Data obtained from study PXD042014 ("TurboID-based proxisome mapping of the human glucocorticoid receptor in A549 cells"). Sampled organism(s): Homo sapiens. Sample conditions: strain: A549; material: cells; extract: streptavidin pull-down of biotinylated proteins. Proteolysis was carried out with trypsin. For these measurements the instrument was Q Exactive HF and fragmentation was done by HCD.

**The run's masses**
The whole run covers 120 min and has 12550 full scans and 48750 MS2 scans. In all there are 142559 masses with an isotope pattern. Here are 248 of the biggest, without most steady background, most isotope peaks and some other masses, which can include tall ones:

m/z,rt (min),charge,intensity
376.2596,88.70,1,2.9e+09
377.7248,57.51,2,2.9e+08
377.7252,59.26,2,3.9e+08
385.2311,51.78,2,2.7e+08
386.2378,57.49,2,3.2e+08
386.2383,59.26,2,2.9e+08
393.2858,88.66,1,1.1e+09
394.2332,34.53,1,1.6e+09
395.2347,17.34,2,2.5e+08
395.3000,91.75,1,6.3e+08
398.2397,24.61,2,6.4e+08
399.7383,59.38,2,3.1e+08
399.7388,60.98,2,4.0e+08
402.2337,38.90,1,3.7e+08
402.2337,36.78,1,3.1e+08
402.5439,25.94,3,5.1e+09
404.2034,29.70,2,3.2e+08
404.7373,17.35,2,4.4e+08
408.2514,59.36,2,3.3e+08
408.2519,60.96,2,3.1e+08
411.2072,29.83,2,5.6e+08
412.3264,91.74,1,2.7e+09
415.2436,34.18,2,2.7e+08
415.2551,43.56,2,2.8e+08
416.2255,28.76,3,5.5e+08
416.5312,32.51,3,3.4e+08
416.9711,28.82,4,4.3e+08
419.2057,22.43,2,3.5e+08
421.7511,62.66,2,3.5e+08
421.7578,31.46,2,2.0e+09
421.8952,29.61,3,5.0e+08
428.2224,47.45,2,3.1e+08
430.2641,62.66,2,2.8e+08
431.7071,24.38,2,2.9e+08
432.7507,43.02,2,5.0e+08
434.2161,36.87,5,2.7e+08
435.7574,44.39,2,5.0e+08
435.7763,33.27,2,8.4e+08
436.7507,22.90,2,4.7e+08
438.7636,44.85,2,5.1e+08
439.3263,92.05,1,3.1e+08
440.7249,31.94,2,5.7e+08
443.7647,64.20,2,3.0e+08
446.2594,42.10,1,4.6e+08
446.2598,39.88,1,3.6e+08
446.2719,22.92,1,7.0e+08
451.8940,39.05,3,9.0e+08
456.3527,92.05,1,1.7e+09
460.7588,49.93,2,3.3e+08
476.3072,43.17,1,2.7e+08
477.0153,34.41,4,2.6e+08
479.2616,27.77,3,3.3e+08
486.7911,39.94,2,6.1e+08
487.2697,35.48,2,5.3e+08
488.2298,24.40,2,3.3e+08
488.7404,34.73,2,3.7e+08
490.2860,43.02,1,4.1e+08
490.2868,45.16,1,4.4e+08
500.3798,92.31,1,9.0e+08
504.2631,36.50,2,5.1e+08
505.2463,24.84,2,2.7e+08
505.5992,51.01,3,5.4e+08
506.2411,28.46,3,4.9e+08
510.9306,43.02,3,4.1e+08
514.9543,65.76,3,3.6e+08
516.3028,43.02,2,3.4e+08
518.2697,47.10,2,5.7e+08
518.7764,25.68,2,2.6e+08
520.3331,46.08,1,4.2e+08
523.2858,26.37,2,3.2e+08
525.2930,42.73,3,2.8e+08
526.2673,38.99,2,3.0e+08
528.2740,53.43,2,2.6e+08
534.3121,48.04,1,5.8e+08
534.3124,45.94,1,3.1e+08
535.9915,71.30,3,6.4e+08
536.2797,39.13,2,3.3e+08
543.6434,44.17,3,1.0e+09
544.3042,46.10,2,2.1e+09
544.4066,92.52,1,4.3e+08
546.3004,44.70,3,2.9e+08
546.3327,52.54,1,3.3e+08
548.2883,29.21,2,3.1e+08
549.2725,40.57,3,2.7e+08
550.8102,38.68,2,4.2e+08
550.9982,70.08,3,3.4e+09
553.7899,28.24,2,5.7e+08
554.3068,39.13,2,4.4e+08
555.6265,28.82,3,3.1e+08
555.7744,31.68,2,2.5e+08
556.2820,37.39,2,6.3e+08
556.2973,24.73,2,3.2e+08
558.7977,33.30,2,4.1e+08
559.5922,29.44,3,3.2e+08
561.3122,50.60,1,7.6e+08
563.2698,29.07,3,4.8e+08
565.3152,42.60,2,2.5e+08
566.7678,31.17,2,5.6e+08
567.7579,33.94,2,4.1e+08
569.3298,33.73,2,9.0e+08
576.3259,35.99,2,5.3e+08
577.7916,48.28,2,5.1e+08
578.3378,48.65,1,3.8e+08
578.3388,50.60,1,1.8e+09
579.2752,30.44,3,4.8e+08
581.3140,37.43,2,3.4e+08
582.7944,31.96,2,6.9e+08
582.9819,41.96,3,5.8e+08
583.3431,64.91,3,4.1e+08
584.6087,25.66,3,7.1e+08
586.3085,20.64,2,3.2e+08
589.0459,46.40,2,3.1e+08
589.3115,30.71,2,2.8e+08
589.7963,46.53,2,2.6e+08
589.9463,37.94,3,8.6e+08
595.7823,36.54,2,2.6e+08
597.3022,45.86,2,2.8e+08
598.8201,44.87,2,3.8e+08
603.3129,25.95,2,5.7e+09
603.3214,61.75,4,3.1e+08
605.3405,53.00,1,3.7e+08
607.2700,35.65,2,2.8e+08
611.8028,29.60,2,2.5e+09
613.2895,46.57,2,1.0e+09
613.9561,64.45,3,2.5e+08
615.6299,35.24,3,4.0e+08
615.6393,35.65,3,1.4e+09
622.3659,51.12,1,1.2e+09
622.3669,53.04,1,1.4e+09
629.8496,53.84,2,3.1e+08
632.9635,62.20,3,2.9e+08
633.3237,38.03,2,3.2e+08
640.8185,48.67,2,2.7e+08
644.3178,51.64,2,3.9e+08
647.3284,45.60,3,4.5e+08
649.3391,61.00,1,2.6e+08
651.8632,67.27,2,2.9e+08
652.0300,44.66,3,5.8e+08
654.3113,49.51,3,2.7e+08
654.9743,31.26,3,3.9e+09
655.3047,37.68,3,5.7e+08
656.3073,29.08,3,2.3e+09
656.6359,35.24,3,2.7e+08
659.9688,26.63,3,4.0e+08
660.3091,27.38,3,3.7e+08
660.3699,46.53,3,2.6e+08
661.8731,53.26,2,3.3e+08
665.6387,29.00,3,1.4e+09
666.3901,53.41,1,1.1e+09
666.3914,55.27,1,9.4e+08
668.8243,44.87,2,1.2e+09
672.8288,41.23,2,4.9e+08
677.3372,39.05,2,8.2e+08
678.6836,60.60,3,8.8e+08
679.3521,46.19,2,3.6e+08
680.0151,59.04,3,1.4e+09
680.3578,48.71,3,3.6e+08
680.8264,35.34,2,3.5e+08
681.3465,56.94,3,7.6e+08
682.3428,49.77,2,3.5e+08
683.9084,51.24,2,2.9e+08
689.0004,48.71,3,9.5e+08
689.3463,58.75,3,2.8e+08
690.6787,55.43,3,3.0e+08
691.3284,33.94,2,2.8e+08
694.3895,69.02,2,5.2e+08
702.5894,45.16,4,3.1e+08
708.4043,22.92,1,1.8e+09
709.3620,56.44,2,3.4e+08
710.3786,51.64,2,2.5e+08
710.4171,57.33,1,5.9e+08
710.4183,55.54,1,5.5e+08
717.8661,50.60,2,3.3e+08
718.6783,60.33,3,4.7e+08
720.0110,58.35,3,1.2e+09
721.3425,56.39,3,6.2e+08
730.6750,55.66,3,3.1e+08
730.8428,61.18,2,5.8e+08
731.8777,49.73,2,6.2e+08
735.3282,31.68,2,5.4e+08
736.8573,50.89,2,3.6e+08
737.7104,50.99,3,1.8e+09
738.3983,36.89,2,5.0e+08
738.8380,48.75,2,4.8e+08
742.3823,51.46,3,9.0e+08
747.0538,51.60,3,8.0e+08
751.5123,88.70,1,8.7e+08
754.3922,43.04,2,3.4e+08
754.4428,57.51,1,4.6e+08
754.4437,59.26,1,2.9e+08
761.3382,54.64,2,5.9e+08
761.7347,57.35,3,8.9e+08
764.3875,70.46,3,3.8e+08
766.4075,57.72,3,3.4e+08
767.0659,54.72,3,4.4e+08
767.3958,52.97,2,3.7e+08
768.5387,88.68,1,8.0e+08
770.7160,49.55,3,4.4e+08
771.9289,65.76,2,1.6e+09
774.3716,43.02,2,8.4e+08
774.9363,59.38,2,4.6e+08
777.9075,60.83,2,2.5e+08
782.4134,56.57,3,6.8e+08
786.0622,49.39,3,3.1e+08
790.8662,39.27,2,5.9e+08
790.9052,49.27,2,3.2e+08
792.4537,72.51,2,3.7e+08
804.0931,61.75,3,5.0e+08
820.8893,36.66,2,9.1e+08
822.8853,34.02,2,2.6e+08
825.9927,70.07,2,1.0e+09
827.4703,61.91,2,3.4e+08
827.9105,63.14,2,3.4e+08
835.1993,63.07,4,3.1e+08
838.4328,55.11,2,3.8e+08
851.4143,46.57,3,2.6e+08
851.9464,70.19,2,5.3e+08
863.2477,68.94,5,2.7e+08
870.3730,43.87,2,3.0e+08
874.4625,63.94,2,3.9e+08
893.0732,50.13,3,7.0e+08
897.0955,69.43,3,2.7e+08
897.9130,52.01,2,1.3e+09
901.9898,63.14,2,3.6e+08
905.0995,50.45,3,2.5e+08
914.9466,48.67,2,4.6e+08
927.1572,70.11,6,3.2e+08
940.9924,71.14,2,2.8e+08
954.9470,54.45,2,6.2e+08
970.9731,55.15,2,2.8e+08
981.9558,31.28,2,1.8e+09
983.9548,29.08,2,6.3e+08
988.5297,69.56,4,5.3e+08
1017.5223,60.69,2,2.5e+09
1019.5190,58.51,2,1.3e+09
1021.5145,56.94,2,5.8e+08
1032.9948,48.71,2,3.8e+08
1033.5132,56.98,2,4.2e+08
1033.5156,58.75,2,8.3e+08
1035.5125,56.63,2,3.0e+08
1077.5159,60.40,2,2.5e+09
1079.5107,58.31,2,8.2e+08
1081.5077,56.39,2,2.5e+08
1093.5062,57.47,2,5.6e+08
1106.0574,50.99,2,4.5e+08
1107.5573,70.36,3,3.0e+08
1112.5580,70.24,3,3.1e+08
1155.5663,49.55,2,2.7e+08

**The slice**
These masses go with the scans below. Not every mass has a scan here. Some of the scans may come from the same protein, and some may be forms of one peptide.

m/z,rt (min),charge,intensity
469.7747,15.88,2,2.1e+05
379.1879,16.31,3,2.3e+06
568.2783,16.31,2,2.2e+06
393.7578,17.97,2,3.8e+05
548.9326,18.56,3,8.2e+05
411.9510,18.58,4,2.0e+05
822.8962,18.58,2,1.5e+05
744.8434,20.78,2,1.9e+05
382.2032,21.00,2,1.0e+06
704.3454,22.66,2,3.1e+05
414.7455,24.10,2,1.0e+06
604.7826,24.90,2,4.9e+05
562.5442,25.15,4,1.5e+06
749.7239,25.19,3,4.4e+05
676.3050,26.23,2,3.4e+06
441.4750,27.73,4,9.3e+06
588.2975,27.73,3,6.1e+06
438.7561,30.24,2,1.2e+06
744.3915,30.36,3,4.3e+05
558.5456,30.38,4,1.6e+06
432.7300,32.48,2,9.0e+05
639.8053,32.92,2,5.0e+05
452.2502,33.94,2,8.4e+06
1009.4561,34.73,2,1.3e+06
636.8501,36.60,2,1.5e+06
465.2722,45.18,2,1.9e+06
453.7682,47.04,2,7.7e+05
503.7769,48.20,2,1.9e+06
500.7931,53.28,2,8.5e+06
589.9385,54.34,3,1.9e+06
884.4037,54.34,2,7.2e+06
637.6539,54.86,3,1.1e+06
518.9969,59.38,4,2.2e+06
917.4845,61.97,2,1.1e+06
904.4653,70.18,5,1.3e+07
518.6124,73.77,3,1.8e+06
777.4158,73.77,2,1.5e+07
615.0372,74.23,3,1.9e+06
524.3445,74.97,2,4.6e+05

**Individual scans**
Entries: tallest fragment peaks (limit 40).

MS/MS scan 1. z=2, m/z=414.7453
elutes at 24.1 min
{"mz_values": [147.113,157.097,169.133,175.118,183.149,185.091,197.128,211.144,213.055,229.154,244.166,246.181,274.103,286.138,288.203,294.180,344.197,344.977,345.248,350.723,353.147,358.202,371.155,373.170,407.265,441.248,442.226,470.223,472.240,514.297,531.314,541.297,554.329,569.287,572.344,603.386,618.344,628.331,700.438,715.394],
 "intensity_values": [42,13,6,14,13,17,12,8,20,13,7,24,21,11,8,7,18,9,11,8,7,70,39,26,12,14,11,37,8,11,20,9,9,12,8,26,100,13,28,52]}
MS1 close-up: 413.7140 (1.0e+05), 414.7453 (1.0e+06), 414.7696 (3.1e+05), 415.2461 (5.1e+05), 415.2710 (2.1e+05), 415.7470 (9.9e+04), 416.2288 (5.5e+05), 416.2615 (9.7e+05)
ID: LPSGEVVK (0.99)
Protein: E1A-binding protein p400 (EP400, Q96L91)
Labelled peaks: 147.11 = y1 | 157.10 = internal PS-CO | 183.15 = a2 | 185.09 = internal PS | 211.14 = b2 | 229.15 = y2-NH3 | 246.18 = y2 | 274.10 = internal SGE | 286.14 = internal GEV | 345.25 = y3 | 358.20 = y7^2 | 371.16 = internal PSGE | 373.17 = internal SGEV | 470.22 = internal PSGEV | 531.31 = y5 | 569.29 = internal PSGEVV | 618.34 = y6 | 715.39 = y7

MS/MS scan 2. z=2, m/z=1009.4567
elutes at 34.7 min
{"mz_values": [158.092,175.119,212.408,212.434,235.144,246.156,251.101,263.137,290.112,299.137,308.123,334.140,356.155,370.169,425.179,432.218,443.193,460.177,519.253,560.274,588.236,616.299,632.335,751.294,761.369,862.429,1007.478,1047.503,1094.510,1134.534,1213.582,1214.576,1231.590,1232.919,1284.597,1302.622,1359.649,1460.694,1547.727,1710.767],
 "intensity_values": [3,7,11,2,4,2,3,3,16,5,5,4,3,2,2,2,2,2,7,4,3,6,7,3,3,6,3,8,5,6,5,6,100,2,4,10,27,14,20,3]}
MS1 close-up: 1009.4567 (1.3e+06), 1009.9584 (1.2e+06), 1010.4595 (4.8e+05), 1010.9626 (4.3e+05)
ID: GSYYSTGAPSGQTELSQER (0.99)
Protein: Transcription factor Gibbin (AHDC1, Q5TGY3)
Labelled peaks: 158.09 = y1-NH3 | 175.12 = y1 | 251.10 = internal SY | 290.11 = b3-H2O | 308.12 = b3 | 370.17 = internal PSGQ | 432.22 = y3 | 519.25 = y4 | 616.30 = y11^2 | 632.34 = y5 | 862.43 = y7 | 1047.50 = y9 | 1134.53 = y10 | 1213.58 = y11-H2O | 1214.58 = y11-H2O M+1 | 1231.59 = y11 | 1302.62 = y12 | 1359.65 = y13 | 1460.69 = y14 | 1547.73 = y15

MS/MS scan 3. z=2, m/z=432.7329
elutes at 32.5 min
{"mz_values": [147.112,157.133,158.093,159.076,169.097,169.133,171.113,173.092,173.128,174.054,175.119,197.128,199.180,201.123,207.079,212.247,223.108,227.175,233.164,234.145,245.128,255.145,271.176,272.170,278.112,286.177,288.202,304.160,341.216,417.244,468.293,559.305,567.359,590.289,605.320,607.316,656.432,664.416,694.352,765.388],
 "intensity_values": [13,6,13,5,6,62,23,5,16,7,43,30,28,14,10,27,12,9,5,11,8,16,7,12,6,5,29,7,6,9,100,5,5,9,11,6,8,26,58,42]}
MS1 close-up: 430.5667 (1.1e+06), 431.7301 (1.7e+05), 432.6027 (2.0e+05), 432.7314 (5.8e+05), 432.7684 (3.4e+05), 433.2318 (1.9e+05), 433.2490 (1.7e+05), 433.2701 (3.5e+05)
ID: VASW(+3.99)ELR (0.90)
Protein: SWI/SNF-related matrix-associated actin-dependent regulator of chromatin subfamily D member 2 (SMARCD2, Q92925) (or a close relative)
Labelled peaks: 158.09 = y1-NH3 | 171.11 = b2 | 175.12 = y1 | 271.18 = y2-NH3 | 288.20 = y2 | 304.16 = y4^2 | 417.24 = y3 | 590.29 = y4-NH3 | 607.32 = y4 | 694.35 = y5 | 765.39 = y6

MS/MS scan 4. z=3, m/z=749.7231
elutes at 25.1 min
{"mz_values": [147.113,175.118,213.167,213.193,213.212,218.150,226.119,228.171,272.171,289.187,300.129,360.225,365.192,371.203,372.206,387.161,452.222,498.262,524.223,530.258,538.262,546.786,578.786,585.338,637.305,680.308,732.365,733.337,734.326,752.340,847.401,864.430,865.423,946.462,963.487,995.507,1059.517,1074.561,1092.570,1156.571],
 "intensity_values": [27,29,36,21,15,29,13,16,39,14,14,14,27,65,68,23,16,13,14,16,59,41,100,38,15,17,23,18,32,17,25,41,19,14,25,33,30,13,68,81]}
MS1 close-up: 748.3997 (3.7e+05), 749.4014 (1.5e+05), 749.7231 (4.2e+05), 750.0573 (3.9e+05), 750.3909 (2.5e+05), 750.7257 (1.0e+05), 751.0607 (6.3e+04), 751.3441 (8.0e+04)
ID: INHSNNAIVKPPEM(+15.99)TPQAAAK (0.99)
Protein: Isoform 2 of Splicing regulatory glutamine/lysine-rich protein 1 (SREK1, Q8WXA9-2) (or a close relative)
Labelled peaks: 147.11 = y1 | 218.15 = y2 | 226.12 = internal PQ | 228.17 = internal VK | 289.19 = y3 | 300.13 = internal NNA | 360.23 = y4 | 365.19 = b3 | 387.16 = internal SNNA | 452.22 = b4 | 498.26 = y10-CH4SO^2 | 530.26 = y10^2 | 546.79 = y11-CH4SO^2 | 578.79 = y11^2 | 585.34 = y6 | 680.31 = b6 | 733.34 = b7-H2O | 734.33 = b7-NH3 | 847.40 = b8-NH3 | 864.43 = b8 | 946.46 = b9-NH3 | 963.49 = b9 | 1059.52 = y10 | 1074.56 = b10-NH3 | 1092.57 = y11-CH4SO | 1156.57 = y11

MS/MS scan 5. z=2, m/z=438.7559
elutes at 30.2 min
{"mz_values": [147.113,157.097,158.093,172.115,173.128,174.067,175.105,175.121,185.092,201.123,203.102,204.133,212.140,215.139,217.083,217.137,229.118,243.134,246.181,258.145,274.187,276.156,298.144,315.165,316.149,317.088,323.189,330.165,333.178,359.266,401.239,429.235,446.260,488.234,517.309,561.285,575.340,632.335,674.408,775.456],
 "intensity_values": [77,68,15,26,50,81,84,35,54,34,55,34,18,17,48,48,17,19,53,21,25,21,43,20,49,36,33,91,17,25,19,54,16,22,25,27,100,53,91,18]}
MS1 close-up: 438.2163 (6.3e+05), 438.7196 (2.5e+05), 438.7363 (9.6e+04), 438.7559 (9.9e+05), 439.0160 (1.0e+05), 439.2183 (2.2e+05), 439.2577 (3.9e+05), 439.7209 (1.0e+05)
ID: TTVSELVK (0.99)
Protein: Mediator of RNA polymerase II transcription subunit 24 (MED24, O75448)
Labelled peaks: 147.11 = y1 | 175.11 = a2 | 185.09 = b2-H2O | 203.10 = b2 | 246.18 = y2 | 316.15 = internal VSE | 330.17 = internal SEL | 359.27 = y3 | 429.24 = internal VSEL | 575.34 = y5 | 674.41 = y6 | 775.46 = y7

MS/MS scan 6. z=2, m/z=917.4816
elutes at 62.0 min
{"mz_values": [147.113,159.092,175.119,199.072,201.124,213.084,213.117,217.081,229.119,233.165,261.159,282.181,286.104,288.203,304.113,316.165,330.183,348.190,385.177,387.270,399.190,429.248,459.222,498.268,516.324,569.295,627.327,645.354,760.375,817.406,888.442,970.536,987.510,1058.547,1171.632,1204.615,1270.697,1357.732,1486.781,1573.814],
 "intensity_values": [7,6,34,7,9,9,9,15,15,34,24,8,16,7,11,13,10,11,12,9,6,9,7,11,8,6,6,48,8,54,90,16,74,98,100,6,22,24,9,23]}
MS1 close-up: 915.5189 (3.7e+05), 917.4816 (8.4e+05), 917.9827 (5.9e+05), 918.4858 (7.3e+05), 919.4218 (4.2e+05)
ID: FLSESVLAVAGDEEVIR (0.99)
Protein: p21-activated protein kinase-interacting protein 1 (PAK1IP1, Q9NWT1)
Labelled peaks: 175.12 = y1 | 199.07 = internal SE-H2O | 201.12 = internal LS | 217.08 = internal SE | 229.12 = internal EV | 233.17 = a2 | 261.16 = b2 | 286.10 = internal SES-H2O | 288.20 = y2 | 304.11 = internal SES | 330.18 = b3-H2O | 348.19 = b3 | 387.27 = y3 | 459.22 = b4-H2O | 645.35 = y5 | 760.38 = y6 | 817.41 = y7 | 888.44 = y8 | 987.51 = y9 | 1058.55 = y10 | 1171.63 = y11 | 1270.70 = y12 | 1357.73 = y13 | 1486.78 = y14 | 1573.81 = y15

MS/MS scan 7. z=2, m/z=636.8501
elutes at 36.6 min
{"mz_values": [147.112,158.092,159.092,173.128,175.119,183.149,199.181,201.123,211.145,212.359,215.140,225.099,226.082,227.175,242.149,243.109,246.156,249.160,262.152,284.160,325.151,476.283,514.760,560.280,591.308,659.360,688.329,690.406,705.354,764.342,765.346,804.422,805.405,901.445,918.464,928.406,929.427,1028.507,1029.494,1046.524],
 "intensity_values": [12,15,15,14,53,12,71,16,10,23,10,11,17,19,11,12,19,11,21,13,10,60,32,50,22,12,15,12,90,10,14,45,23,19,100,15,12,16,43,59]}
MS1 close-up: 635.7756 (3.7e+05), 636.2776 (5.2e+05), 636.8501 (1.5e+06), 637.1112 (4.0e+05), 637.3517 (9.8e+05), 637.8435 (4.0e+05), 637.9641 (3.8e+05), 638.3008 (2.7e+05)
ID: LLQNVNDTLSR (0.99)
Protein: E3 ubiquitin-protein ligase TRIM38 (TRIM38, O00635)
Labelled peaks: 158.09 = y1-NH3 | 173.13 = internal LS-CO | 175.12 = y1 | 199.18 = a2 | 201.12 = internal LS | 215.14 = internal TL | 227.18 = b2 | 242.15 = internal LQ | 243.11 = internal QN | 262.15 = y2 | 476.28 = y4 | 514.76 = y9-H2O^2 | 591.31 = y5 | 688.33 = y6-NH3 | 705.35 = y6 | 804.42 = y7 | 901.45 = y8-NH3 | 918.46 = y8 | 1028.51 = y9-H2O | 1029.49 = y9-NH3 | 1046.52 = y9

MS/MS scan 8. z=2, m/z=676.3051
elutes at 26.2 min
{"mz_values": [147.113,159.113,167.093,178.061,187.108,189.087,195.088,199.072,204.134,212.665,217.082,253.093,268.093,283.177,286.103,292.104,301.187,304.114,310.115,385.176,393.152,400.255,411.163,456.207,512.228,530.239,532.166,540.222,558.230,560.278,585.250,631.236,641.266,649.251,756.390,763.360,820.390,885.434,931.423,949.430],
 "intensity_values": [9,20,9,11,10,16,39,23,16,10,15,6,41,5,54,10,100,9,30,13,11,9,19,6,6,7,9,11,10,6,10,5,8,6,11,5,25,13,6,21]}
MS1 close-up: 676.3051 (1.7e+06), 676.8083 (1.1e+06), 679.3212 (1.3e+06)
ID: DTSVEGSEM(+15.99)VPGK (0.99)
Protein: Regulator of chromosome condensation (RCC1, P18754)
Labelled peaks: 147.11 = y1 | 187.11 = y2-NH3 | 189.09 = a2 | 199.07 = b2-H2O | 204.13 = y2 | 217.08 = b2 | 283.18 = y3-H2O | 286.10 = b3-H2O | 301.19 = y3 | 304.11 = b3 | 385.18 = b4-H2O | 400.26 = y4 | 756.39 = y8-CH4SO | 763.36 = y7 | 820.39 = y8 | 885.43 = y9-CH4SO | 931.42 = y9-H2O | 949.43 = y9

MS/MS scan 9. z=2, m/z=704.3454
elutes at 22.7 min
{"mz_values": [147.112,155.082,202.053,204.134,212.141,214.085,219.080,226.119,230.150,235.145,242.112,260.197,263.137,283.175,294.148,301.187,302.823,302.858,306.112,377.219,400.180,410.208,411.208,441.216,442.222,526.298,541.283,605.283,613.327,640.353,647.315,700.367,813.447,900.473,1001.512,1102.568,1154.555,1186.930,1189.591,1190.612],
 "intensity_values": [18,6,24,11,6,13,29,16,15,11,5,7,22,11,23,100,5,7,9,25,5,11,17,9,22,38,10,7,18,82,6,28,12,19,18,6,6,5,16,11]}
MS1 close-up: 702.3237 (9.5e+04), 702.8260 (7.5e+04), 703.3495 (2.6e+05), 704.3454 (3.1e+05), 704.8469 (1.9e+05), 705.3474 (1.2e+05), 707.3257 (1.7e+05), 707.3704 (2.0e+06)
ID: AM(+15.99)STTSISSPQPGK (0.99)
Protein: Drebrin-like protein (DBNL, Q9UJU6)
Labelled peaks: 147.11 = y1 | 155.08 = b2-CH4SO | 204.13 = y2 | 219.08 = b2 | 226.12 = internal PQ | 242.11 = b3-CH4SO | 283.18 = y3-H2O | 301.19 = y3 | 306.11 = b3 | 400.18 = internal SSPQ | 442.22 = y9-NH3^2 | 526.30 = y5 | 613.33 = y6 | 700.37 = y7 | 813.45 = y8 | 900.47 = y9 | 1001.51 = y10 | 1102.57 = y11 | 1189.59 = y12

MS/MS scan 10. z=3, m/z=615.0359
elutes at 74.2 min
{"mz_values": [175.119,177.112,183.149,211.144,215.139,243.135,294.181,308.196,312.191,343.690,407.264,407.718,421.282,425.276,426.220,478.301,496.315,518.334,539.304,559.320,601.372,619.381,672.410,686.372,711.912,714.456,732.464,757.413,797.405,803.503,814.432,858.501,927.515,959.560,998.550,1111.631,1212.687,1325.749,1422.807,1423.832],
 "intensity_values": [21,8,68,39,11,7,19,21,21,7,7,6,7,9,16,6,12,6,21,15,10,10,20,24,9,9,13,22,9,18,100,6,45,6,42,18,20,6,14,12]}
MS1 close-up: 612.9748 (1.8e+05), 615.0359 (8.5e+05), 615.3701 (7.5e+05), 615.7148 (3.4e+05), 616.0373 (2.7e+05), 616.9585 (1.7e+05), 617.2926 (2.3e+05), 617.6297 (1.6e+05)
ID: LPPLPLTLALGAFLNHR (0.99)
Protein: Mitochondrial import receptor subunit TOM40 homolog (TOMM40, O96008)
Labelled peaks: 175.12 = y1 | 183.15 = a2 | 211.14 = b2 | 215.14 = internal LT | 294.18 = internal PLT-H2O | 308.20 = b3 | 312.19 = internal PLT | 343.69 = y5^2 | 407.72 = y7^2 | 421.28 = b4 | 425.28 = internal LPLT | 426.22 = y3 | 496.32 = internal PLTLA | 518.33 = b5 | 539.30 = y4 | 619.38 = internal PPLPLT | 686.37 = y5 | 711.91 = y13^2 | 714.46 = b7-H2O | 732.46 = b7 | 757.41 = y6 | 797.41 = y7-NH3 | 814.43 = y7 | 927.52 = y8 | 998.55 = y9 | 1111.63 = y10 | 1212.69 = y11 | 1422.81 = y13

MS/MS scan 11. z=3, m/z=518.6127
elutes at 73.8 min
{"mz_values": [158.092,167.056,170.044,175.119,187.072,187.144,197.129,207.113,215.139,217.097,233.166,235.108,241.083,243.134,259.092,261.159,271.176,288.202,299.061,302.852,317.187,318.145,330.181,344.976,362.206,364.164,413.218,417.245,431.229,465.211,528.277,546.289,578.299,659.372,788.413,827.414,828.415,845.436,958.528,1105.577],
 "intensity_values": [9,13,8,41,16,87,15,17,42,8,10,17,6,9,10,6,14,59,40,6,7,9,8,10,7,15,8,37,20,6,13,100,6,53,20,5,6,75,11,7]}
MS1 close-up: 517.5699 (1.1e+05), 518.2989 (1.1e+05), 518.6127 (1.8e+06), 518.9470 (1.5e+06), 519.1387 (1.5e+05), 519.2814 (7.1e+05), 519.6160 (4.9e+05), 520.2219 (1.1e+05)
ID: TLFSFLGEIEELR (0.99)
Protein: Isoform 2 of Splicing regulatory glutamine/lysine-rich protein 1 (SREK1, Q8WXA9-2)
Labelled peaks: 158.09 = y1-NH3 | 175.12 = y1 | 187.07 = internal GE | 187.14 = a2 | 197.13 = b2-H2O | 207.11 = internal FS-CO | 215.14 = b2 | 217.10 = internal FS-H2O | 233.17 = internal LF-CO | 235.11 = internal FS | 241.08 = internal EE-H2O | 243.13 = internal EI | 259.09 = internal EE | 261.16 = internal LF | 271.18 = y2-NH3 | 288.20 = y2 | 362.21 = b3 | 417.25 = y3 | 431.23 = b4-H2O | 528.28 = y4-H2O | 546.29 = y4 | 578.30 = b5-H2O | 659.37 = y5 | 788.41 = y6 | 828.42 = y7-NH3 | 845.44 = y7 | 958.53 = y8

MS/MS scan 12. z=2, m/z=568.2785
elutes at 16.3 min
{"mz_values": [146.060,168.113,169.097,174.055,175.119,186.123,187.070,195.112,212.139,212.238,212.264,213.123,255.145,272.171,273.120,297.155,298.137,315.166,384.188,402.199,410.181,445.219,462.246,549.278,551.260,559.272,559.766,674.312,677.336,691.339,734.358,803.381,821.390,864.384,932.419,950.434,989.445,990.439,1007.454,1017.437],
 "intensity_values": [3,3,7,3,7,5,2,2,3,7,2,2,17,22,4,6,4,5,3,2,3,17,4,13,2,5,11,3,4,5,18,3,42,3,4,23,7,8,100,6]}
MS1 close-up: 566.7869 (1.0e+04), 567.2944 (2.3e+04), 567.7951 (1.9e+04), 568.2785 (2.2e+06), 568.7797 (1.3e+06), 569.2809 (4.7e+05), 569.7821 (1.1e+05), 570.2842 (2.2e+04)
ID: KGESGQSW(+3.99)PR (0.90)
Protein: Prostaglandin E synthase 3 (PTGES3, Q15185)
Labelled peaks: 168.11 = b2-H2O | 169.10 = b2-NH3 | 175.12 = y1 | 186.12 = b2 | 187.07 = internal GE | 255.15 = y2-NH3 | 272.17 = y2 | 273.12 = internal SGQ | 297.16 = b3-H2O | 298.14 = b3-NH3 | 315.17 = b3 | 384.19 = b4-H2O | 402.20 = b4 | 445.22 = y3-NH3 | 462.25 = y3 | 549.28 = y4 | 559.27 = prec-H2O^2 | 559.77 = prec-NH3^2 | 674.31 = b7 | 677.34 = y5 | 734.36 = y6 | 803.38 = y7-H2O | 821.39 = y7 | 864.38 = b8 | 932.42 = y8-H2O | 950.43 = y8 | 989.45 = y9-H2O | 1007.45 = y9

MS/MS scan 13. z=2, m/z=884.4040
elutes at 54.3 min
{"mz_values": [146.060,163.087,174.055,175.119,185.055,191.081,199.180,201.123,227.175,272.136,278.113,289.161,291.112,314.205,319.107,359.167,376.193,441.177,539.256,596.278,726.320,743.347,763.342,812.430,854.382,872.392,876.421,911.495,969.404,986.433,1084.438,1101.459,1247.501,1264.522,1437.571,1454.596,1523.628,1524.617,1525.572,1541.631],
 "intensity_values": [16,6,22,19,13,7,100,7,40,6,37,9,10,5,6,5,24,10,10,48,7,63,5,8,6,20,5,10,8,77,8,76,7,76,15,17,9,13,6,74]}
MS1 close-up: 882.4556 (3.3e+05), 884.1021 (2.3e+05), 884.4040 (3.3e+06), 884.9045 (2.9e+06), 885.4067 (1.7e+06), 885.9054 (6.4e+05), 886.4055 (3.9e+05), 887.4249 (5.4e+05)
ID: LISW(+3.99)YDNEFGYSNR (0.90)
Protein: Glyceraldehyde-3-phosphate dehydrogenase (GAPDH, P04406)
Labelled peaks: 175.12 = y1 | 199.18 = a2 | 201.12 = internal IS | 227.18 = b2 | 272.14 = y2-NH3 | 278.11 = internal SW(+3.99) | 289.16 = y2 | 314.21 = b3 | 359.17 = y3-NH3 | 376.19 = y3 | 441.18 = internal SW(+3.99)Y | 539.26 = y4 | 596.28 = y5 | 726.32 = y6-NH3 | 743.35 = y6 | 854.38 = y7-H2O | 872.39 = y7 | 969.40 = y8-NH3 | 986.43 = y8 | 1084.44 = y9-NH3 | 1101.46 = y9 | 1247.50 = y10-NH3 | 1264.52 = y10 | 1437.57 = y11-NH3 | 1454.60 = y11 | 1523.63 = y12-H2O | 1541.63 = y12

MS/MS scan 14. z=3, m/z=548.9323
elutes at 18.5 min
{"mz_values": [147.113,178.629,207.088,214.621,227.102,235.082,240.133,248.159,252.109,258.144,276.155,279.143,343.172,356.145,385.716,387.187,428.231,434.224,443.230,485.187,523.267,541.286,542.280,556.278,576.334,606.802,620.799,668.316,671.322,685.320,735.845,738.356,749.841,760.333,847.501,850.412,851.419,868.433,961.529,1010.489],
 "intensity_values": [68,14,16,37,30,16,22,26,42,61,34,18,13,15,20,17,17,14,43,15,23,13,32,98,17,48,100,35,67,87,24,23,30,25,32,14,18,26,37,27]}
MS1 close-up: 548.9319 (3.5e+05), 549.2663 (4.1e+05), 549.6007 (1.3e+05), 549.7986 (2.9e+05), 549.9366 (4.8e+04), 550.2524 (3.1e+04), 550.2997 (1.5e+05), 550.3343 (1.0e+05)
ID: RRDEQLSPEEEEK (0.99)
Protein: Fos-related antigen 2 (FOSL2, P15408)
Labelled peaks: 147.11 = y1 | 214.62 = b3^2 | 227.10 = internal PE | 258.14 = y2-H2O | 276.16 = y2 | 279.14 = b4^2 | 343.17 = b5^2 | 356.15 = internal PEE | 387.19 = y3-H2O | 434.22 = b7-H2O^2 | 443.23 = b7^2 | 485.19 = internal PEEE | 556.28 = b9^2 | 620.80 = b10^2 | 668.32 = b5-NH3 | 685.32 = b11^2 | 735.85 = y12-H2O^2 | 749.84 = b12^2 | 760.33 = y6 | 868.43 = b7-NH3

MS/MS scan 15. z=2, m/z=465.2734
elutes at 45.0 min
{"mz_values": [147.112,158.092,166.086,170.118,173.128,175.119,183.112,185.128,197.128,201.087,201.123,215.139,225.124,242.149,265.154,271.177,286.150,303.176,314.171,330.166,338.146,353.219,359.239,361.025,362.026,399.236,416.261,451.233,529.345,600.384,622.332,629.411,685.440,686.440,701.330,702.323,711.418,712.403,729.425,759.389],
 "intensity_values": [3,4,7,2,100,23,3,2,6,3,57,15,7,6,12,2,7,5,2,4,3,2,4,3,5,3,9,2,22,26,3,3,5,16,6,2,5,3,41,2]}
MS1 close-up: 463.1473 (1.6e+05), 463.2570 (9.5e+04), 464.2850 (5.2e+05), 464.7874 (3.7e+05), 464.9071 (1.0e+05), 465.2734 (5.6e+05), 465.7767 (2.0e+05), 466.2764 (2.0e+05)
ID: SLEALLQR (0.99)
Protein: Pre-mRNA-processing factor 6 (PRPF6, O94906)
Labelled peaks: 158.09 = y1-NH3 | 173.13 = a2 | 175.12 = y1 | 183.11 = b2-H2O | 185.13 = internal AL | 201.09 = internal EA | 201.12 = b2 | 242.15 = internal LQ | 286.15 = y2-NH3 | 303.18 = y2 | 314.17 = internal LEA | 330.17 = b3 | 399.24 = y3-NH3 | 416.26 = y3 | 529.35 = y4 | 600.38 = y5 | 711.42 = y6-H2O | 712.40 = y6-NH3 | 729.43 = y6

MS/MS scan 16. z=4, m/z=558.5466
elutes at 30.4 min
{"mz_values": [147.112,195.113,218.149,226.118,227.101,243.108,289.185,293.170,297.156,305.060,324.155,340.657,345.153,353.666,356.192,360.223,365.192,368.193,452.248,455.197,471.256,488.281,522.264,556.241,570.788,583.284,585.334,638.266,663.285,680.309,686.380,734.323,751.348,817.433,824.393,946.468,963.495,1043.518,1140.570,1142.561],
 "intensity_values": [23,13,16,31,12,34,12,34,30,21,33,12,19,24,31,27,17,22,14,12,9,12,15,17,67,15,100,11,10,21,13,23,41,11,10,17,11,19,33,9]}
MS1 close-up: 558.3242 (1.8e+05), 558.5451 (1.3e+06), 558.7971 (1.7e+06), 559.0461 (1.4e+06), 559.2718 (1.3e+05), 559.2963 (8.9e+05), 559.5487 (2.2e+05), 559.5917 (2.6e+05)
Relative to scan 4, this peptide measures about 15.99 Da lighter. Recurring here: scan 4's b3, b6, b9, y1, y2, y3, y4 and y6. Moved by the same mass, divided by the ion's charge: scan 4's y10 to 1043.52, y10^2 to 522.26, y11 to 1140.57, y11^2 to 570.79.
ID: INHSNNAIVKPPEMTPQAAAK (0.99)
Protein: Isoform 2 of Splicing regulatory glutamine/lysine-rich protein 1 (SREK1, Q8WXA9-2) (or a close relative)
Labelled peaks: 147.11 = y1 | 195.11 = internal PP | 218.15 = y2 | 226.12 = internal PQ | 227.10 = internal PE | 289.19 = y3 | 293.17 = y6^2 | 297.16 = internal PQA | 324.16 = internal PPE | 340.66 = b6^2 | 360.22 = y4 | 365.19 = b3 | 368.19 = internal PQAA | 452.25 = internal KPPE | 455.20 = internal PPEM | 471.26 = y5-NH3 | 488.28 = y5 | 522.26 = y10^2 | 556.24 = internal PPEMT | 570.79 = y11^2 | 585.33 = y6 | 663.29 = b6-NH3 | 680.31 = b6 | 686.38 = y7 | 734.32 = b7-NH3 | 751.35 = b7 | 946.47 = y9 | 963.50 = b9 | 1043.52 = y10 | 1140.57 = y11

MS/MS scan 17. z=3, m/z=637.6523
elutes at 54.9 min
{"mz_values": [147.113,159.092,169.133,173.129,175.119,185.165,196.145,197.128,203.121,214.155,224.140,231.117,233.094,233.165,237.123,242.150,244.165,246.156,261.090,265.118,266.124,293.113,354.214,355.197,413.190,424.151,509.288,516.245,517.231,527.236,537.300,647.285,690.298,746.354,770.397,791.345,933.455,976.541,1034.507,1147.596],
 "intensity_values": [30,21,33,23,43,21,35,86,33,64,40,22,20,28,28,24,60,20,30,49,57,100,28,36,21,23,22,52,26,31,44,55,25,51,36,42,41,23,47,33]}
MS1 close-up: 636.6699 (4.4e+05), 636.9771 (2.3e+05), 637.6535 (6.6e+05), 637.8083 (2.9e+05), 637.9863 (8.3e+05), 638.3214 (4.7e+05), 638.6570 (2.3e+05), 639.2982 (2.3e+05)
ID: QLYEMVLTYNFHQPK (0.99)
Protein: Tripeptidyl-peptidase 2 (TPP2, P29144)
Labelled peaks: 147.11 = y1 | 203.12 = internal MV-CO | 214.16 = a2 | 224.14 = b2-H2O | 231.12 = internal MV | 233.09 = internal EM-CO | 237.12 = internal TY-CO | 242.15 = b2 | 244.17 = y2 | 261.09 = internal EM | 265.12 = internal TY | 266.12 = internal HQ | 293.11 = internal YE | 354.21 = y3-H2O | 355.20 = y3-NH3 | 413.19 = internal FHQ | 424.15 = internal YEM | 509.29 = y4 | 516.25 = b4-H2O | 517.23 = b4-NH3 | 527.24 = internal NFHQ | 647.29 = b5-H2O | 746.35 = b6-H2O | 770.40 = y6 | 933.46 = y7 | 1034.51 = y8 | 1147.60 = y9

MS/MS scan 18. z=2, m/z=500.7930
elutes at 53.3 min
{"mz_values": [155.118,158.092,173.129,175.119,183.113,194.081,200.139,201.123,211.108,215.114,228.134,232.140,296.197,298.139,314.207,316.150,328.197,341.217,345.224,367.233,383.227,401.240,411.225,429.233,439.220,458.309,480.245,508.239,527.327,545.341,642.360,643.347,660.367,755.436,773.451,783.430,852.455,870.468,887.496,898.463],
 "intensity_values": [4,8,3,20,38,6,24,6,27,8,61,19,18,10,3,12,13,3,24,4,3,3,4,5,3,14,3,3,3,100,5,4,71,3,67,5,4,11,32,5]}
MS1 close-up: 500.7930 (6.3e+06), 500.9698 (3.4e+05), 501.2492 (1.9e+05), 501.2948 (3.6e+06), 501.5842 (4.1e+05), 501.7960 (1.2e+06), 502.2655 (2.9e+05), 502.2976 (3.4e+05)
ID: LNLDSIIGR (0.99)
Protein: Serine/threonine-protein phosphatase PP1-alpha catalytic subunit (PPP1CA, P62136)
Labelled peaks: 158.09 = y1-NH3 | 173.13 = internal SI-CO | 175.12 = y1 | 183.11 = internal SI-H2O | 200.14 = a2 | 201.12 = internal SI | 211.11 = b2-NH3 | 215.11 = y2-NH3 | 228.13 = b2 | 232.14 = y2 | 296.20 = internal SII-H2O | 298.14 = internal LDS-H2O | 314.21 = internal SII | 316.15 = internal LDS | 328.20 = y3-NH3 | 341.22 = b3 | 345.22 = y3 | 429.23 = internal LDSI | 439.22 = b4-NH3 | 458.31 = y4 | 527.33 = y5-H2O | 545.34 = y5 | 642.36 = y6-H2O | 643.35 = y6-NH3 | 660.37 = y6 | 755.44 = y7-H2O | 773.45 = y7 | 870.47 = y8-NH3 | 887.50 = y8

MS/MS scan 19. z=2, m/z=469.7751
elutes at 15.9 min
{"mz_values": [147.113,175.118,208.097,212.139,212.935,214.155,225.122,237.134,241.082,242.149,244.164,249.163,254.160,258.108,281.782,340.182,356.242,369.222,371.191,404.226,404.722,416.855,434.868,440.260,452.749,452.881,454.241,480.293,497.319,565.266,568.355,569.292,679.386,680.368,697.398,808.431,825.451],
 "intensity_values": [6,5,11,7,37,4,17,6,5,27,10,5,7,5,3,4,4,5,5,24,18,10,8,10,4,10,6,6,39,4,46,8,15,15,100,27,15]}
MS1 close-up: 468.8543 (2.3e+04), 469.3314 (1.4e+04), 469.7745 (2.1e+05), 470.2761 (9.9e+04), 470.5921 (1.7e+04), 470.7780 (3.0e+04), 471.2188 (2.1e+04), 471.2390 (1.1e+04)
ID: LQEAPRPK (0.99)
Protein: E1A-binding protein p400 (EP400, Q96L91)
Labelled peaks: 147.11 = y1 | 214.16 = a2 | 225.12 = b2-NH3 | 242.15 = b2 | 244.16 = y2 | 249.16 = y4^2 | 254.16 = internal PR | 258.11 = internal QE | 371.19 = b3 | 404.23 = y7-H2O^2 | 404.72 = y7-NH3^2 | 454.24 = internal EAPR | 480.29 = y4-NH3 | 497.32 = y4 | 568.36 = y5 | 679.39 = y6-H2O | 680.37 = y6-NH3 | 697.40 = y6 | 808.43 = y7-NH3 | 825.45 = y7

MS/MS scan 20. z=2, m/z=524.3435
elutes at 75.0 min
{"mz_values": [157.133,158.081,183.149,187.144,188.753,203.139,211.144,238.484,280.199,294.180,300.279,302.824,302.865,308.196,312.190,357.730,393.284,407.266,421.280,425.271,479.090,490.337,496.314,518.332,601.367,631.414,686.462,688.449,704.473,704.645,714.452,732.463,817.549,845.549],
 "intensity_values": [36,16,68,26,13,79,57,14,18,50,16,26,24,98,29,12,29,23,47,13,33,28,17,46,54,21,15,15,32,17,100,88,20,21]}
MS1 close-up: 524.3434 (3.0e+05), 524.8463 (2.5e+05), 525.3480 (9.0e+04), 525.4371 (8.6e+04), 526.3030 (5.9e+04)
Compared with scan 10, the neutral mass is about 795.41 Da lighter. The peaks in common include that scan's b2, b3, b4, b5 and b7. Shifted by that mass: that scan's y9 to 203.14 (y2 here).
ID: LPPLPLTLAL (0.99)
Protein: Mitochondrial import receptor subunit TOM40 homolog (TOMM40, O96008)
Labelled peaks: 183.15 = a2 | 203.14 = y2 | 211.14 = b2 | 280.20 = a3 | 294.18 = internal PLT-H2O | 308.20 = b3 | 312.19 = internal PLT | 393.28 = a4 | 421.28 = b4 | 490.34 = a5 | 496.31 = internal PLTLA | 518.33 = b5 | 631.41 = b6 | 704.47 = a7 | 714.45 = b7-H2O | 732.46 = b7 | 817.55 = a8 | 845.55 = b8

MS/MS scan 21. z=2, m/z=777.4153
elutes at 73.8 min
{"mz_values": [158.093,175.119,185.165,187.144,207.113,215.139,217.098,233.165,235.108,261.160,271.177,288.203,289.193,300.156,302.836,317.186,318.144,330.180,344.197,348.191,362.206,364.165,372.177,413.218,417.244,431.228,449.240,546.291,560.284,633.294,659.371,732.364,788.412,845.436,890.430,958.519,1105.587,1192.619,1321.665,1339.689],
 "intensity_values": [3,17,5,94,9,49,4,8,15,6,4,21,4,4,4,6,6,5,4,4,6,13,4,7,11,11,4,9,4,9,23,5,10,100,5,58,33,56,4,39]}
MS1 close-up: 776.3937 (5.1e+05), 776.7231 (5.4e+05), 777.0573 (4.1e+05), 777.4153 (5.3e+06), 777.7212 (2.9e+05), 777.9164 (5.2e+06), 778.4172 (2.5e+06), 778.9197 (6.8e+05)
Same neutral mass as scan 11, in a different charge state and at about the same time. The peaks in common include scan 11's y1, y2, y3, y4, y5, y6, y7 and y8.
ID: TLFSFLGEIEELR (0.99)
Protein: Isoform 2 of Splicing regulatory glutamine/lysine-rich protein 1 (SREK1, Q8WXA9-2)
Labelled peaks: 158.09 = y1-NH3 | 175.12 = y1 | 187.14 = a2 | 207.11 = internal FS-CO | 215.14 = b2 | 217.10 = internal FS-H2O | 233.17 = internal LF-CO | 235.11 = internal FS | 261.16 = internal LF | 271.18 = y2-NH3 | 288.20 = y2 | 300.16 = internal LGE | 330.18 = internal LFS-H2O | 344.20 = b3-H2O | 348.19 = internal LFS | 362.21 = b3 | 372.18 = internal EIE | 417.24 = y3 | 431.23 = b4-H2O | 449.24 = b4 | 546.29 = y4 | 659.37 = y5 | 788.41 = y6 | 845.44 = y7 | 958.52 = y8 | 1105.59 = y9 | 1192.62 = y10 | 1339.69 = y11

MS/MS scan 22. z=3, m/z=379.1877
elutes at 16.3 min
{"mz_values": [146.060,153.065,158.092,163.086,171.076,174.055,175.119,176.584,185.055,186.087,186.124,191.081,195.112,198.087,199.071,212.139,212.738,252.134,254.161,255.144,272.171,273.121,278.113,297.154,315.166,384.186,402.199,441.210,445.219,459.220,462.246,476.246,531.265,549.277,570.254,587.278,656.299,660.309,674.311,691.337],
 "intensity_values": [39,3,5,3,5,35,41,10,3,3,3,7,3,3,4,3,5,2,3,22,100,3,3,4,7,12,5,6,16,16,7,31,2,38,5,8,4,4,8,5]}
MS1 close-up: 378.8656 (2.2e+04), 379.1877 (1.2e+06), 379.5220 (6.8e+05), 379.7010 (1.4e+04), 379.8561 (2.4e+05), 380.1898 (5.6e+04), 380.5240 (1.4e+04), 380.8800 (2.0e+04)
The same neutral mass as scan 12, in a different charge state and at about the same time. Shared peaks include scan 12's b2, b3, b4, b7, y1, y2, y3 and y4.
ID: KGESGQSW(+3.99)PR (0.90)
Protein: Prostaglandin E synthase 3 (PTGES3, Q15185)
Labelled peaks: 158.09 = y1-NH3 | 175.12 = y1 | 186.09 = internal GQ | 186.12 = b2 | 254.16 = y2-H2O | 255.14 = y2-NH3 | 272.17 = y2 | 273.12 = internal SGQ | 278.11 = internal SW(+3.99) | 297.15 = b3-H2O | 315.17 = b3 | 384.19 = b4-H2O | 402.20 = b4 | 441.21 = b5-H2O | 445.22 = y3-NH3 | 459.22 = b5 | 462.25 = y3 | 531.27 = y4-H2O | 549.28 = y4 | 570.25 = b6-NH3 | 587.28 = b6 | 656.30 = b7-H2O | 660.31 = y5-NH3 | 674.31 = b7

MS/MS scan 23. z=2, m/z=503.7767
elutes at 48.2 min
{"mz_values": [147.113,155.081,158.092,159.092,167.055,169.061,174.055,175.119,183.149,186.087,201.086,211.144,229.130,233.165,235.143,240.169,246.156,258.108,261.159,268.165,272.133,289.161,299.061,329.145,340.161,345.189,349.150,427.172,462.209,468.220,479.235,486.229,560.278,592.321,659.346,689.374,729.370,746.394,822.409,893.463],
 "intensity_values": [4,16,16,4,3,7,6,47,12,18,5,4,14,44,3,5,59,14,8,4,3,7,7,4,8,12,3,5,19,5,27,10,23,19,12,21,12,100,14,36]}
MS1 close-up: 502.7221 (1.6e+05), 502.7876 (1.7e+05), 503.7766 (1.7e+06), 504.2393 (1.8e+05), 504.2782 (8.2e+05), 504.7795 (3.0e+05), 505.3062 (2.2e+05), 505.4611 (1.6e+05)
ID: IFGPIW(+3.99)NR (0.90)
Protein: Glucose-6-phosphate 1-dehydrogenase (G6PD, P11413)
Labelled peaks: 155.08 = internal GP | 158.09 = y1-NH3 | 159.09 = imm(W) | 175.12 = y1 | 183.15 = internal PI-CO | 211.14 = internal PI | 233.17 = a2 | 261.16 = b2 | 268.17 = internal GPI | 272.13 = y2-NH3 | 289.16 = y2 | 345.19 = y5^2 | 462.21 = y3-NH3 | 479.24 = y3 | 592.32 = y4 | 689.37 = y5 | 729.37 = y6-NH3 | 746.39 = y6 | 893.46 = y7

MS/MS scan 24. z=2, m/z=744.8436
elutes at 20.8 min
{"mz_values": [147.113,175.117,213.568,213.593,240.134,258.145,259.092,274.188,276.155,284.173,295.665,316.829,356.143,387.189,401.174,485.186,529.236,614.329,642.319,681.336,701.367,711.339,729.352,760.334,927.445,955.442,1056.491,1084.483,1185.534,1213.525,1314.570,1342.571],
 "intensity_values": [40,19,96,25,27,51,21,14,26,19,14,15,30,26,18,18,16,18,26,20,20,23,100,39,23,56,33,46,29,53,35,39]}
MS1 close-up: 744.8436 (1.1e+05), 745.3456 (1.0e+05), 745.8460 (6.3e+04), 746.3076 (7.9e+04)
Against scan 14, the neutral mass is about 156.10 Da lighter. Recurring here: that scan's y1, y2 and y6.
ID: RDEQLSPEEEEK (0.99)
Protein: Fos-related antigen 2 (FOSL2, P15408)
Labelled peaks: 147.11 = y1 | 258.15 = y2-H2O | 259.09 = internal EE | 276.16 = y2 | 356.14 = internal PEE | 387.19 = y3-H2O | 401.17 = b3 | 485.19 = internal PEEE | 529.24 = b4 | 642.32 = b5 | 711.34 = b6-H2O | 729.35 = b6 | 760.33 = y6 | 927.45 = a8 | 955.44 = b8 | 1056.49 = a9 | 1084.48 = b9 | 1185.53 = a10 | 1213.53 = b10 | 1314.57 = y11-H2O | 1342.57 = b11

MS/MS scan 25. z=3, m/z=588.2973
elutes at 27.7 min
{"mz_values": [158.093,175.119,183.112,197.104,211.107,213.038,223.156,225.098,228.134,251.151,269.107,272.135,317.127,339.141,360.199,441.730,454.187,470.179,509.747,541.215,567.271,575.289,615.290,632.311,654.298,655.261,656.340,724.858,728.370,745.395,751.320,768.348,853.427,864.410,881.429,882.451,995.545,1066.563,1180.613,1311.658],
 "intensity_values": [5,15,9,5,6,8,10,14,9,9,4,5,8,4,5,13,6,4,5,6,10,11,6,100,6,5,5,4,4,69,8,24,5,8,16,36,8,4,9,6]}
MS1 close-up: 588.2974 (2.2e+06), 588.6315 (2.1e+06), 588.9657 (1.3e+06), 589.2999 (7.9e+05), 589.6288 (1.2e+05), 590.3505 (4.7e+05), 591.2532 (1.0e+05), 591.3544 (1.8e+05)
ID: LNSHMNALHLGSQANR (0.99)
Protein: Glucose-6-phosphate 1-dehydrogenase (G6PD, P11413)
Labelled peaks: 158.09 = y1-NH3 | 175.12 = y1 | 197.10 = internal SH-CO | 211.11 = b2-NH3 | 223.16 = internal LH-CO | 225.10 = internal SH | 228.13 = b2 | 251.15 = internal LH | 269.11 = internal HM | 272.14 = y2-NH3 | 317.13 = internal MNA | 339.14 = internal NSH | 360.20 = y3 | 441.73 = y8^2 | 454.19 = internal HMNA | 470.18 = internal NSHM | 509.75 = b9^2 | 575.29 = y5 | 615.29 = y6-NH3 | 632.31 = y6 | 724.86 = y13^2 | 728.37 = y7-NH3 | 745.40 = y7 | 751.32 = b7-NH3 | 768.35 = b7 | 864.41 = b8-NH3 | 881.43 = b8 | 882.45 = y8 | 995.55 = y9 | 1180.61 = y11 | 1311.66 = y12

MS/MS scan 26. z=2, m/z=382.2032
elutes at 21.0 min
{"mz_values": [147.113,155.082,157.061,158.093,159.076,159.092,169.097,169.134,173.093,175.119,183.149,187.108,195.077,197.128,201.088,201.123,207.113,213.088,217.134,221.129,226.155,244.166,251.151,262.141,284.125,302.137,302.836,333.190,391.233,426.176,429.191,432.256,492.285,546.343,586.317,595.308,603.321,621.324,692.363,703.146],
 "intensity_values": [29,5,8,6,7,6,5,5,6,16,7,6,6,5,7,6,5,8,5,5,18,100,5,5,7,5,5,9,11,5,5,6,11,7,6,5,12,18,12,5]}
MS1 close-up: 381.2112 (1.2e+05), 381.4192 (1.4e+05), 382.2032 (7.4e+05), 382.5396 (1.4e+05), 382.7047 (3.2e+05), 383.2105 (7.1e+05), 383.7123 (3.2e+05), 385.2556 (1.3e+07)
ID: AAETFPK (0.99)
Protein: Transcription factor Gibbin (AHDC1, Q5TGY3)
Labelled peaks: 147.11 = y1 | 173.09 = internal AE-CO | 201.09 = internal AE | 226.16 = y2-H2O | 244.17 = y2 | 284.13 = internal AET-H2O | 302.14 = internal AET | 391.23 = y3 | 492.29 = y4 | 621.32 = y5 | 692.36 = y6

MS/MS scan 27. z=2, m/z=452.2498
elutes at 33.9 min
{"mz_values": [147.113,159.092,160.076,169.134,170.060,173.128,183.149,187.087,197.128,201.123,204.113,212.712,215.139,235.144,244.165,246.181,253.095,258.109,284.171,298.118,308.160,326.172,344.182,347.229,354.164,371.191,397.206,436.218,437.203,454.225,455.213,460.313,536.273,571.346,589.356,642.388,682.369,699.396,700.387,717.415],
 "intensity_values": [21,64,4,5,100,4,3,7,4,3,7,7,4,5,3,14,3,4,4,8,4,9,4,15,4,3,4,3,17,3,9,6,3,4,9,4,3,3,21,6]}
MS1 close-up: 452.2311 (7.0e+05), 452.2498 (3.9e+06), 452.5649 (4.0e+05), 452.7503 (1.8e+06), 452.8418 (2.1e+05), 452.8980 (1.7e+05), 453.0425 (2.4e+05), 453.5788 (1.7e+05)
ID: WQLESLK (0.90); alternatively WQELSLK (0.05)
Protein: Tumor necrosis factor alpha-induced protein 3 (TNFAIP3, P21580)
Labelled peaks (best match): 147.11 = y1 | 159.09 = imm(W) | 298.12 = b2-NH3 | 347.23 = y3 | 371.19 = internal QLE | 571.35 = y5-H2O | 589.36 = y5 | 699.40 = y6-H2O | 700.39 = y6-NH3 | 717.42 = y6

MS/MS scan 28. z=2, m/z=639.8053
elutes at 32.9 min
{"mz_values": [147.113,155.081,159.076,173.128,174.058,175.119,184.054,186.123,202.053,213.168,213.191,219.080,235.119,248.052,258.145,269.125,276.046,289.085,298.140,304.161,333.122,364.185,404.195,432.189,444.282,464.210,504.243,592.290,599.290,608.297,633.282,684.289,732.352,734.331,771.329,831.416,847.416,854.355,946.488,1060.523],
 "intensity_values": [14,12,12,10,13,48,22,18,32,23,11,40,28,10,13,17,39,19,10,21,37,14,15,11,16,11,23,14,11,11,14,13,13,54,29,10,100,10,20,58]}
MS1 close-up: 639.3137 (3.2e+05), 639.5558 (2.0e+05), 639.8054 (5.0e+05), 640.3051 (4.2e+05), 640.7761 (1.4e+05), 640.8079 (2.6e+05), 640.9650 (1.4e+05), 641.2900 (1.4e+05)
ID: AM(+15.99)NVLTEAEER (0.99)
Protein: Structural maintenance of chromosomes protein 2 (SMC2, O95347)
Labelled peaks: 155.08 = b2-CH4SO | 175.12 = y1 | 219.08 = b2 | 269.13 = b3-CH4SO | 304.16 = y2 | 333.12 = b3 | 404.20 = a4 | 432.19 = b4 | 504.24 = y4 | 633.28 = y5 | 734.33 = y6 | 847.42 = y7 | 946.49 = y8 | 1060.52 = y9

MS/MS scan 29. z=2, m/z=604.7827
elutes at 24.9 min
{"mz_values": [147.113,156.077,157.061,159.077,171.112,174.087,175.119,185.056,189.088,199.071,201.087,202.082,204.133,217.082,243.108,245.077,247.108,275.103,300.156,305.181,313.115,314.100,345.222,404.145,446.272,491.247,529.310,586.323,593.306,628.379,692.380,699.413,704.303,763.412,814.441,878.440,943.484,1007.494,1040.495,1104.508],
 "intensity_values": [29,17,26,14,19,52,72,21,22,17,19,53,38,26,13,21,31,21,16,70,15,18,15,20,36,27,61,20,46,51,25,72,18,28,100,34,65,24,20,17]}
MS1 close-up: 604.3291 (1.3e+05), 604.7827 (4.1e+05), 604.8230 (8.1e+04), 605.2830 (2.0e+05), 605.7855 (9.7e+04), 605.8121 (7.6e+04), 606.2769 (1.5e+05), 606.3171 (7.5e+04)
ID: NSEDAVM(+15.99)TAVR (0.99)
Protein: E1A-binding protein p400 (EP400, Q96L91)
Labelled peaks: 174.09 = a2 | 175.12 = y1 | 185.06 = b2-NH3 | 202.08 = b2 | 313.12 = b3-H2O | 314.10 = b3-NH3 | 345.22 = y3 | 446.27 = y4 | 529.31 = y5-CH4SO | 593.31 = y5 | 628.38 = y6-CH4SO | 692.38 = y6 | 699.41 = y7-CH4SO | 763.41 = y7 | 814.44 = y8-CH4SO | 878.44 = y8 | 943.48 = y9-CH4SO

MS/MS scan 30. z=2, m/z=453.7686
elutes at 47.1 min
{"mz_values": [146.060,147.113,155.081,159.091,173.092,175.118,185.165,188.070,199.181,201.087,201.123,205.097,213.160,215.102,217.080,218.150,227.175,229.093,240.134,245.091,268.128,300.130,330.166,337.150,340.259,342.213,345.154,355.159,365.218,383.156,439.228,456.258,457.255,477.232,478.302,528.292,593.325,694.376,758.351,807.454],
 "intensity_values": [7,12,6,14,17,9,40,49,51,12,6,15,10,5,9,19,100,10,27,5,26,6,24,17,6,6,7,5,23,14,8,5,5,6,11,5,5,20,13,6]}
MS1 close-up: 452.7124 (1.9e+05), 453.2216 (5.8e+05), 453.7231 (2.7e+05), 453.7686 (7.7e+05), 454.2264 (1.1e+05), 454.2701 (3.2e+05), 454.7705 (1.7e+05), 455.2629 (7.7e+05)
ID: VLTDIFAK (0.99)
Protein: Mediator of RNA polymerase II transcription subunit 24 (MED24, O75448)
Labelled peaks: 147.11 = y1 | 185.17 = a2 | 201.12 = y2-NH3 | 213.16 = b2 | 218.15 = y2 | 330.17 = internal LTD | 365.22 = y3 | 477.23 = internal TDIF | 478.30 = y4 | 593.33 = y5 | 694.38 = y6 | 807.45 = y7

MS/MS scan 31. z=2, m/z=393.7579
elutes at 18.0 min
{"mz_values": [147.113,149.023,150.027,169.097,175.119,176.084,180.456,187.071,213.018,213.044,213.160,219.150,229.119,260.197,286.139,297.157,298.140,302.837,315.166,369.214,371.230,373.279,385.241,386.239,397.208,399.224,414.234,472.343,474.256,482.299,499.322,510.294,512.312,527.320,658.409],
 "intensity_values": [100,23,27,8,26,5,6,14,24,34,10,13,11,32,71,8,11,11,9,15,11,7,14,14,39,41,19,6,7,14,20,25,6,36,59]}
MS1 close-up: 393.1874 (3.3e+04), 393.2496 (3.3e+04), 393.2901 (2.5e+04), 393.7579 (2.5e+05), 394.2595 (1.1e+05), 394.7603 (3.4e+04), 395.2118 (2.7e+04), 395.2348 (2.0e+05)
ID: ADKVLLK (0.98)
Protein: Isoform 2 of Ubiquitin-protein ligase E3C (UBE3C, Q15386-2)
Labelled peaks: 147.11 = y1 | 187.07 = b2 | 213.16 = internal VL | 260.20 = y2 | 297.16 = b3-H2O | 298.14 = b3-NH3 | 315.17 = b3 | 373.28 = y3 | 385.24 = prec-NH3^2 | 386.24 = a4 | 397.21 = b4-NH3 | 414.23 = b4 | 499.32 = a5 | 510.29 = b5-NH3 | 527.32 = b5

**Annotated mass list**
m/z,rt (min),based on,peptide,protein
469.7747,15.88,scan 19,LQEAPRPK,EP400
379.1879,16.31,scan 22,KGESGQSW(+3.99)PR,PTGES3
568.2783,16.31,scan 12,KGESGQSW(+3.99)PR,PTGES3
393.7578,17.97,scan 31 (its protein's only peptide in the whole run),ADKVLLK,UBE3C (rests on one peptide)
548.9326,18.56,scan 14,RRDEQLSPEEEEK,FOSL2
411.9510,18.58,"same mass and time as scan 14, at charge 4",RRDEQLSPEEEEK,FOSL2
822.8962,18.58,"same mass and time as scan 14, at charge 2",RRDEQLSPEEEEK,FOSL2
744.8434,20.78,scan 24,RDEQLSPEEEEK,FOSL2
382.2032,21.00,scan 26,AAETFPK,AHDC1
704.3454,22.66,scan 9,AM(+15.99)STTSISSPQPGK,DBNL
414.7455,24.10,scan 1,LPSGEVVK,EP400
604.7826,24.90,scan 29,NSEDAVM(+15.99)TAVR,EP400
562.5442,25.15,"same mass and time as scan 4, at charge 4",INHSNNAIVKPPEM(+15.99)TPQAAAK,SREK1 (or a close relative)
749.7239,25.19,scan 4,INHSNNAIVKPPEM(+15.99)TPQAAAK,SREK1 (or a close relative)
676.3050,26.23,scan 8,DTSVEGSEM(+15.99)VPGK,RCC1
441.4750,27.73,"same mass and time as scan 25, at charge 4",LNSHMNALHLGSQANR,G6PD
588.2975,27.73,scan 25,LNSHMNALHLGSQANR,G6PD
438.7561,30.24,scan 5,TTVSELVK,MED24
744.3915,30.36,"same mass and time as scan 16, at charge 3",INHSNNAIVKPPEMTPQAAAK,SREK1 (or a close relative)
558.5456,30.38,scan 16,INHSNNAIVKPPEMTPQAAAK,SREK1 (or a close relative)
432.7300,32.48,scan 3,VASW(+3.99)ELR,SMARCD2 (or a close relative)
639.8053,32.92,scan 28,AM(+15.99)NVLTEAEER,SMC2
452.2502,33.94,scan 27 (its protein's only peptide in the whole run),WQLESLK,TNFAIP3 (rests on one peptide)
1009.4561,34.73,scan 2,GSYYSTGAPSGQTELSQER,AHDC1
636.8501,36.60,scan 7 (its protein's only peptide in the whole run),LLQNVNDTLSR,TRIM38 (rests on one peptide)
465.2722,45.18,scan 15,SLEALLQR,PRPF6
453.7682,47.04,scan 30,VLTDIFAK,MED24
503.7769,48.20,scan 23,IFGPIW(+3.99)NR,G6PD
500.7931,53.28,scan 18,LNLDSIIGR,PPP1CA
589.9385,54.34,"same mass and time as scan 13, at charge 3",LISW(+3.99)YDNEFGYSNR,GAPDH
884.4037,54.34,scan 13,LISW(+3.99)YDNEFGYSNR,GAPDH
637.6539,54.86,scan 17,QLYEMVLTYNFHQPK,TPP2
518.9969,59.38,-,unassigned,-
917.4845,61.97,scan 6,FLSESVLAVAGDEEVIR,PAK1IP1
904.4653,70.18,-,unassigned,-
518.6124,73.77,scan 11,TLFSFLGEIEELR,SREK1
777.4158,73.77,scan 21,TLFSFLGEIEELR,SREK1
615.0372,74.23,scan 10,LPPLPLTLALGAFLNHR,TOMM40
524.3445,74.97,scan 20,LPPLPLTLAL,TOMM40

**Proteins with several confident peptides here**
- Scans 1, 19 and 29: 3 peptides of E1A-binding protein p400 (EP400, Q96L91). These scans cover residues 802-809, 1598-1605 and 2184-2194 of its 3159 residues.
- Scans 2 and 26: 2 peptides of Transcription factor Gibbin (AHDC1, Q5TGY3). These scans cover residues 814-832 and 940-946 of its 1603 residues.
- Scans 4, 11, 16 and 21: 2 peptides of Isoform 2 of Splicing regulatory glutamine/lysine-rich protein 1 (SREK1, Q8WXA9-2). These scans cover residues 37-49 and 253-273 of its 624 residues. 1 of the peptides could also come from a close relative.
- Scans 5 and 30: 2 peptides of Mediator of RNA polymerase II transcription subunit 24 (MED24, O75448). These scans cover residues 710-717 and 950-957 of its 989 residues.
- Scans 10 and 20: 2 peptides of Mitochondrial import receptor subunit TOM40 homolog (TOMM40, O96008). These scans cover residues 332-348 of its 361 residues.
- Scans 14 and 24: 2 peptides of Fos-related antigen 2 (FOSL2, P15408). These scans cover residues 114-126 of its 326 residues.
- Scans 23 and 25: 2 peptides of Glucose-6-phosphate 1-dehydrogenase (G6PD, P11413). These scans cover residues 121-136 and 220-227 of its 515 residues.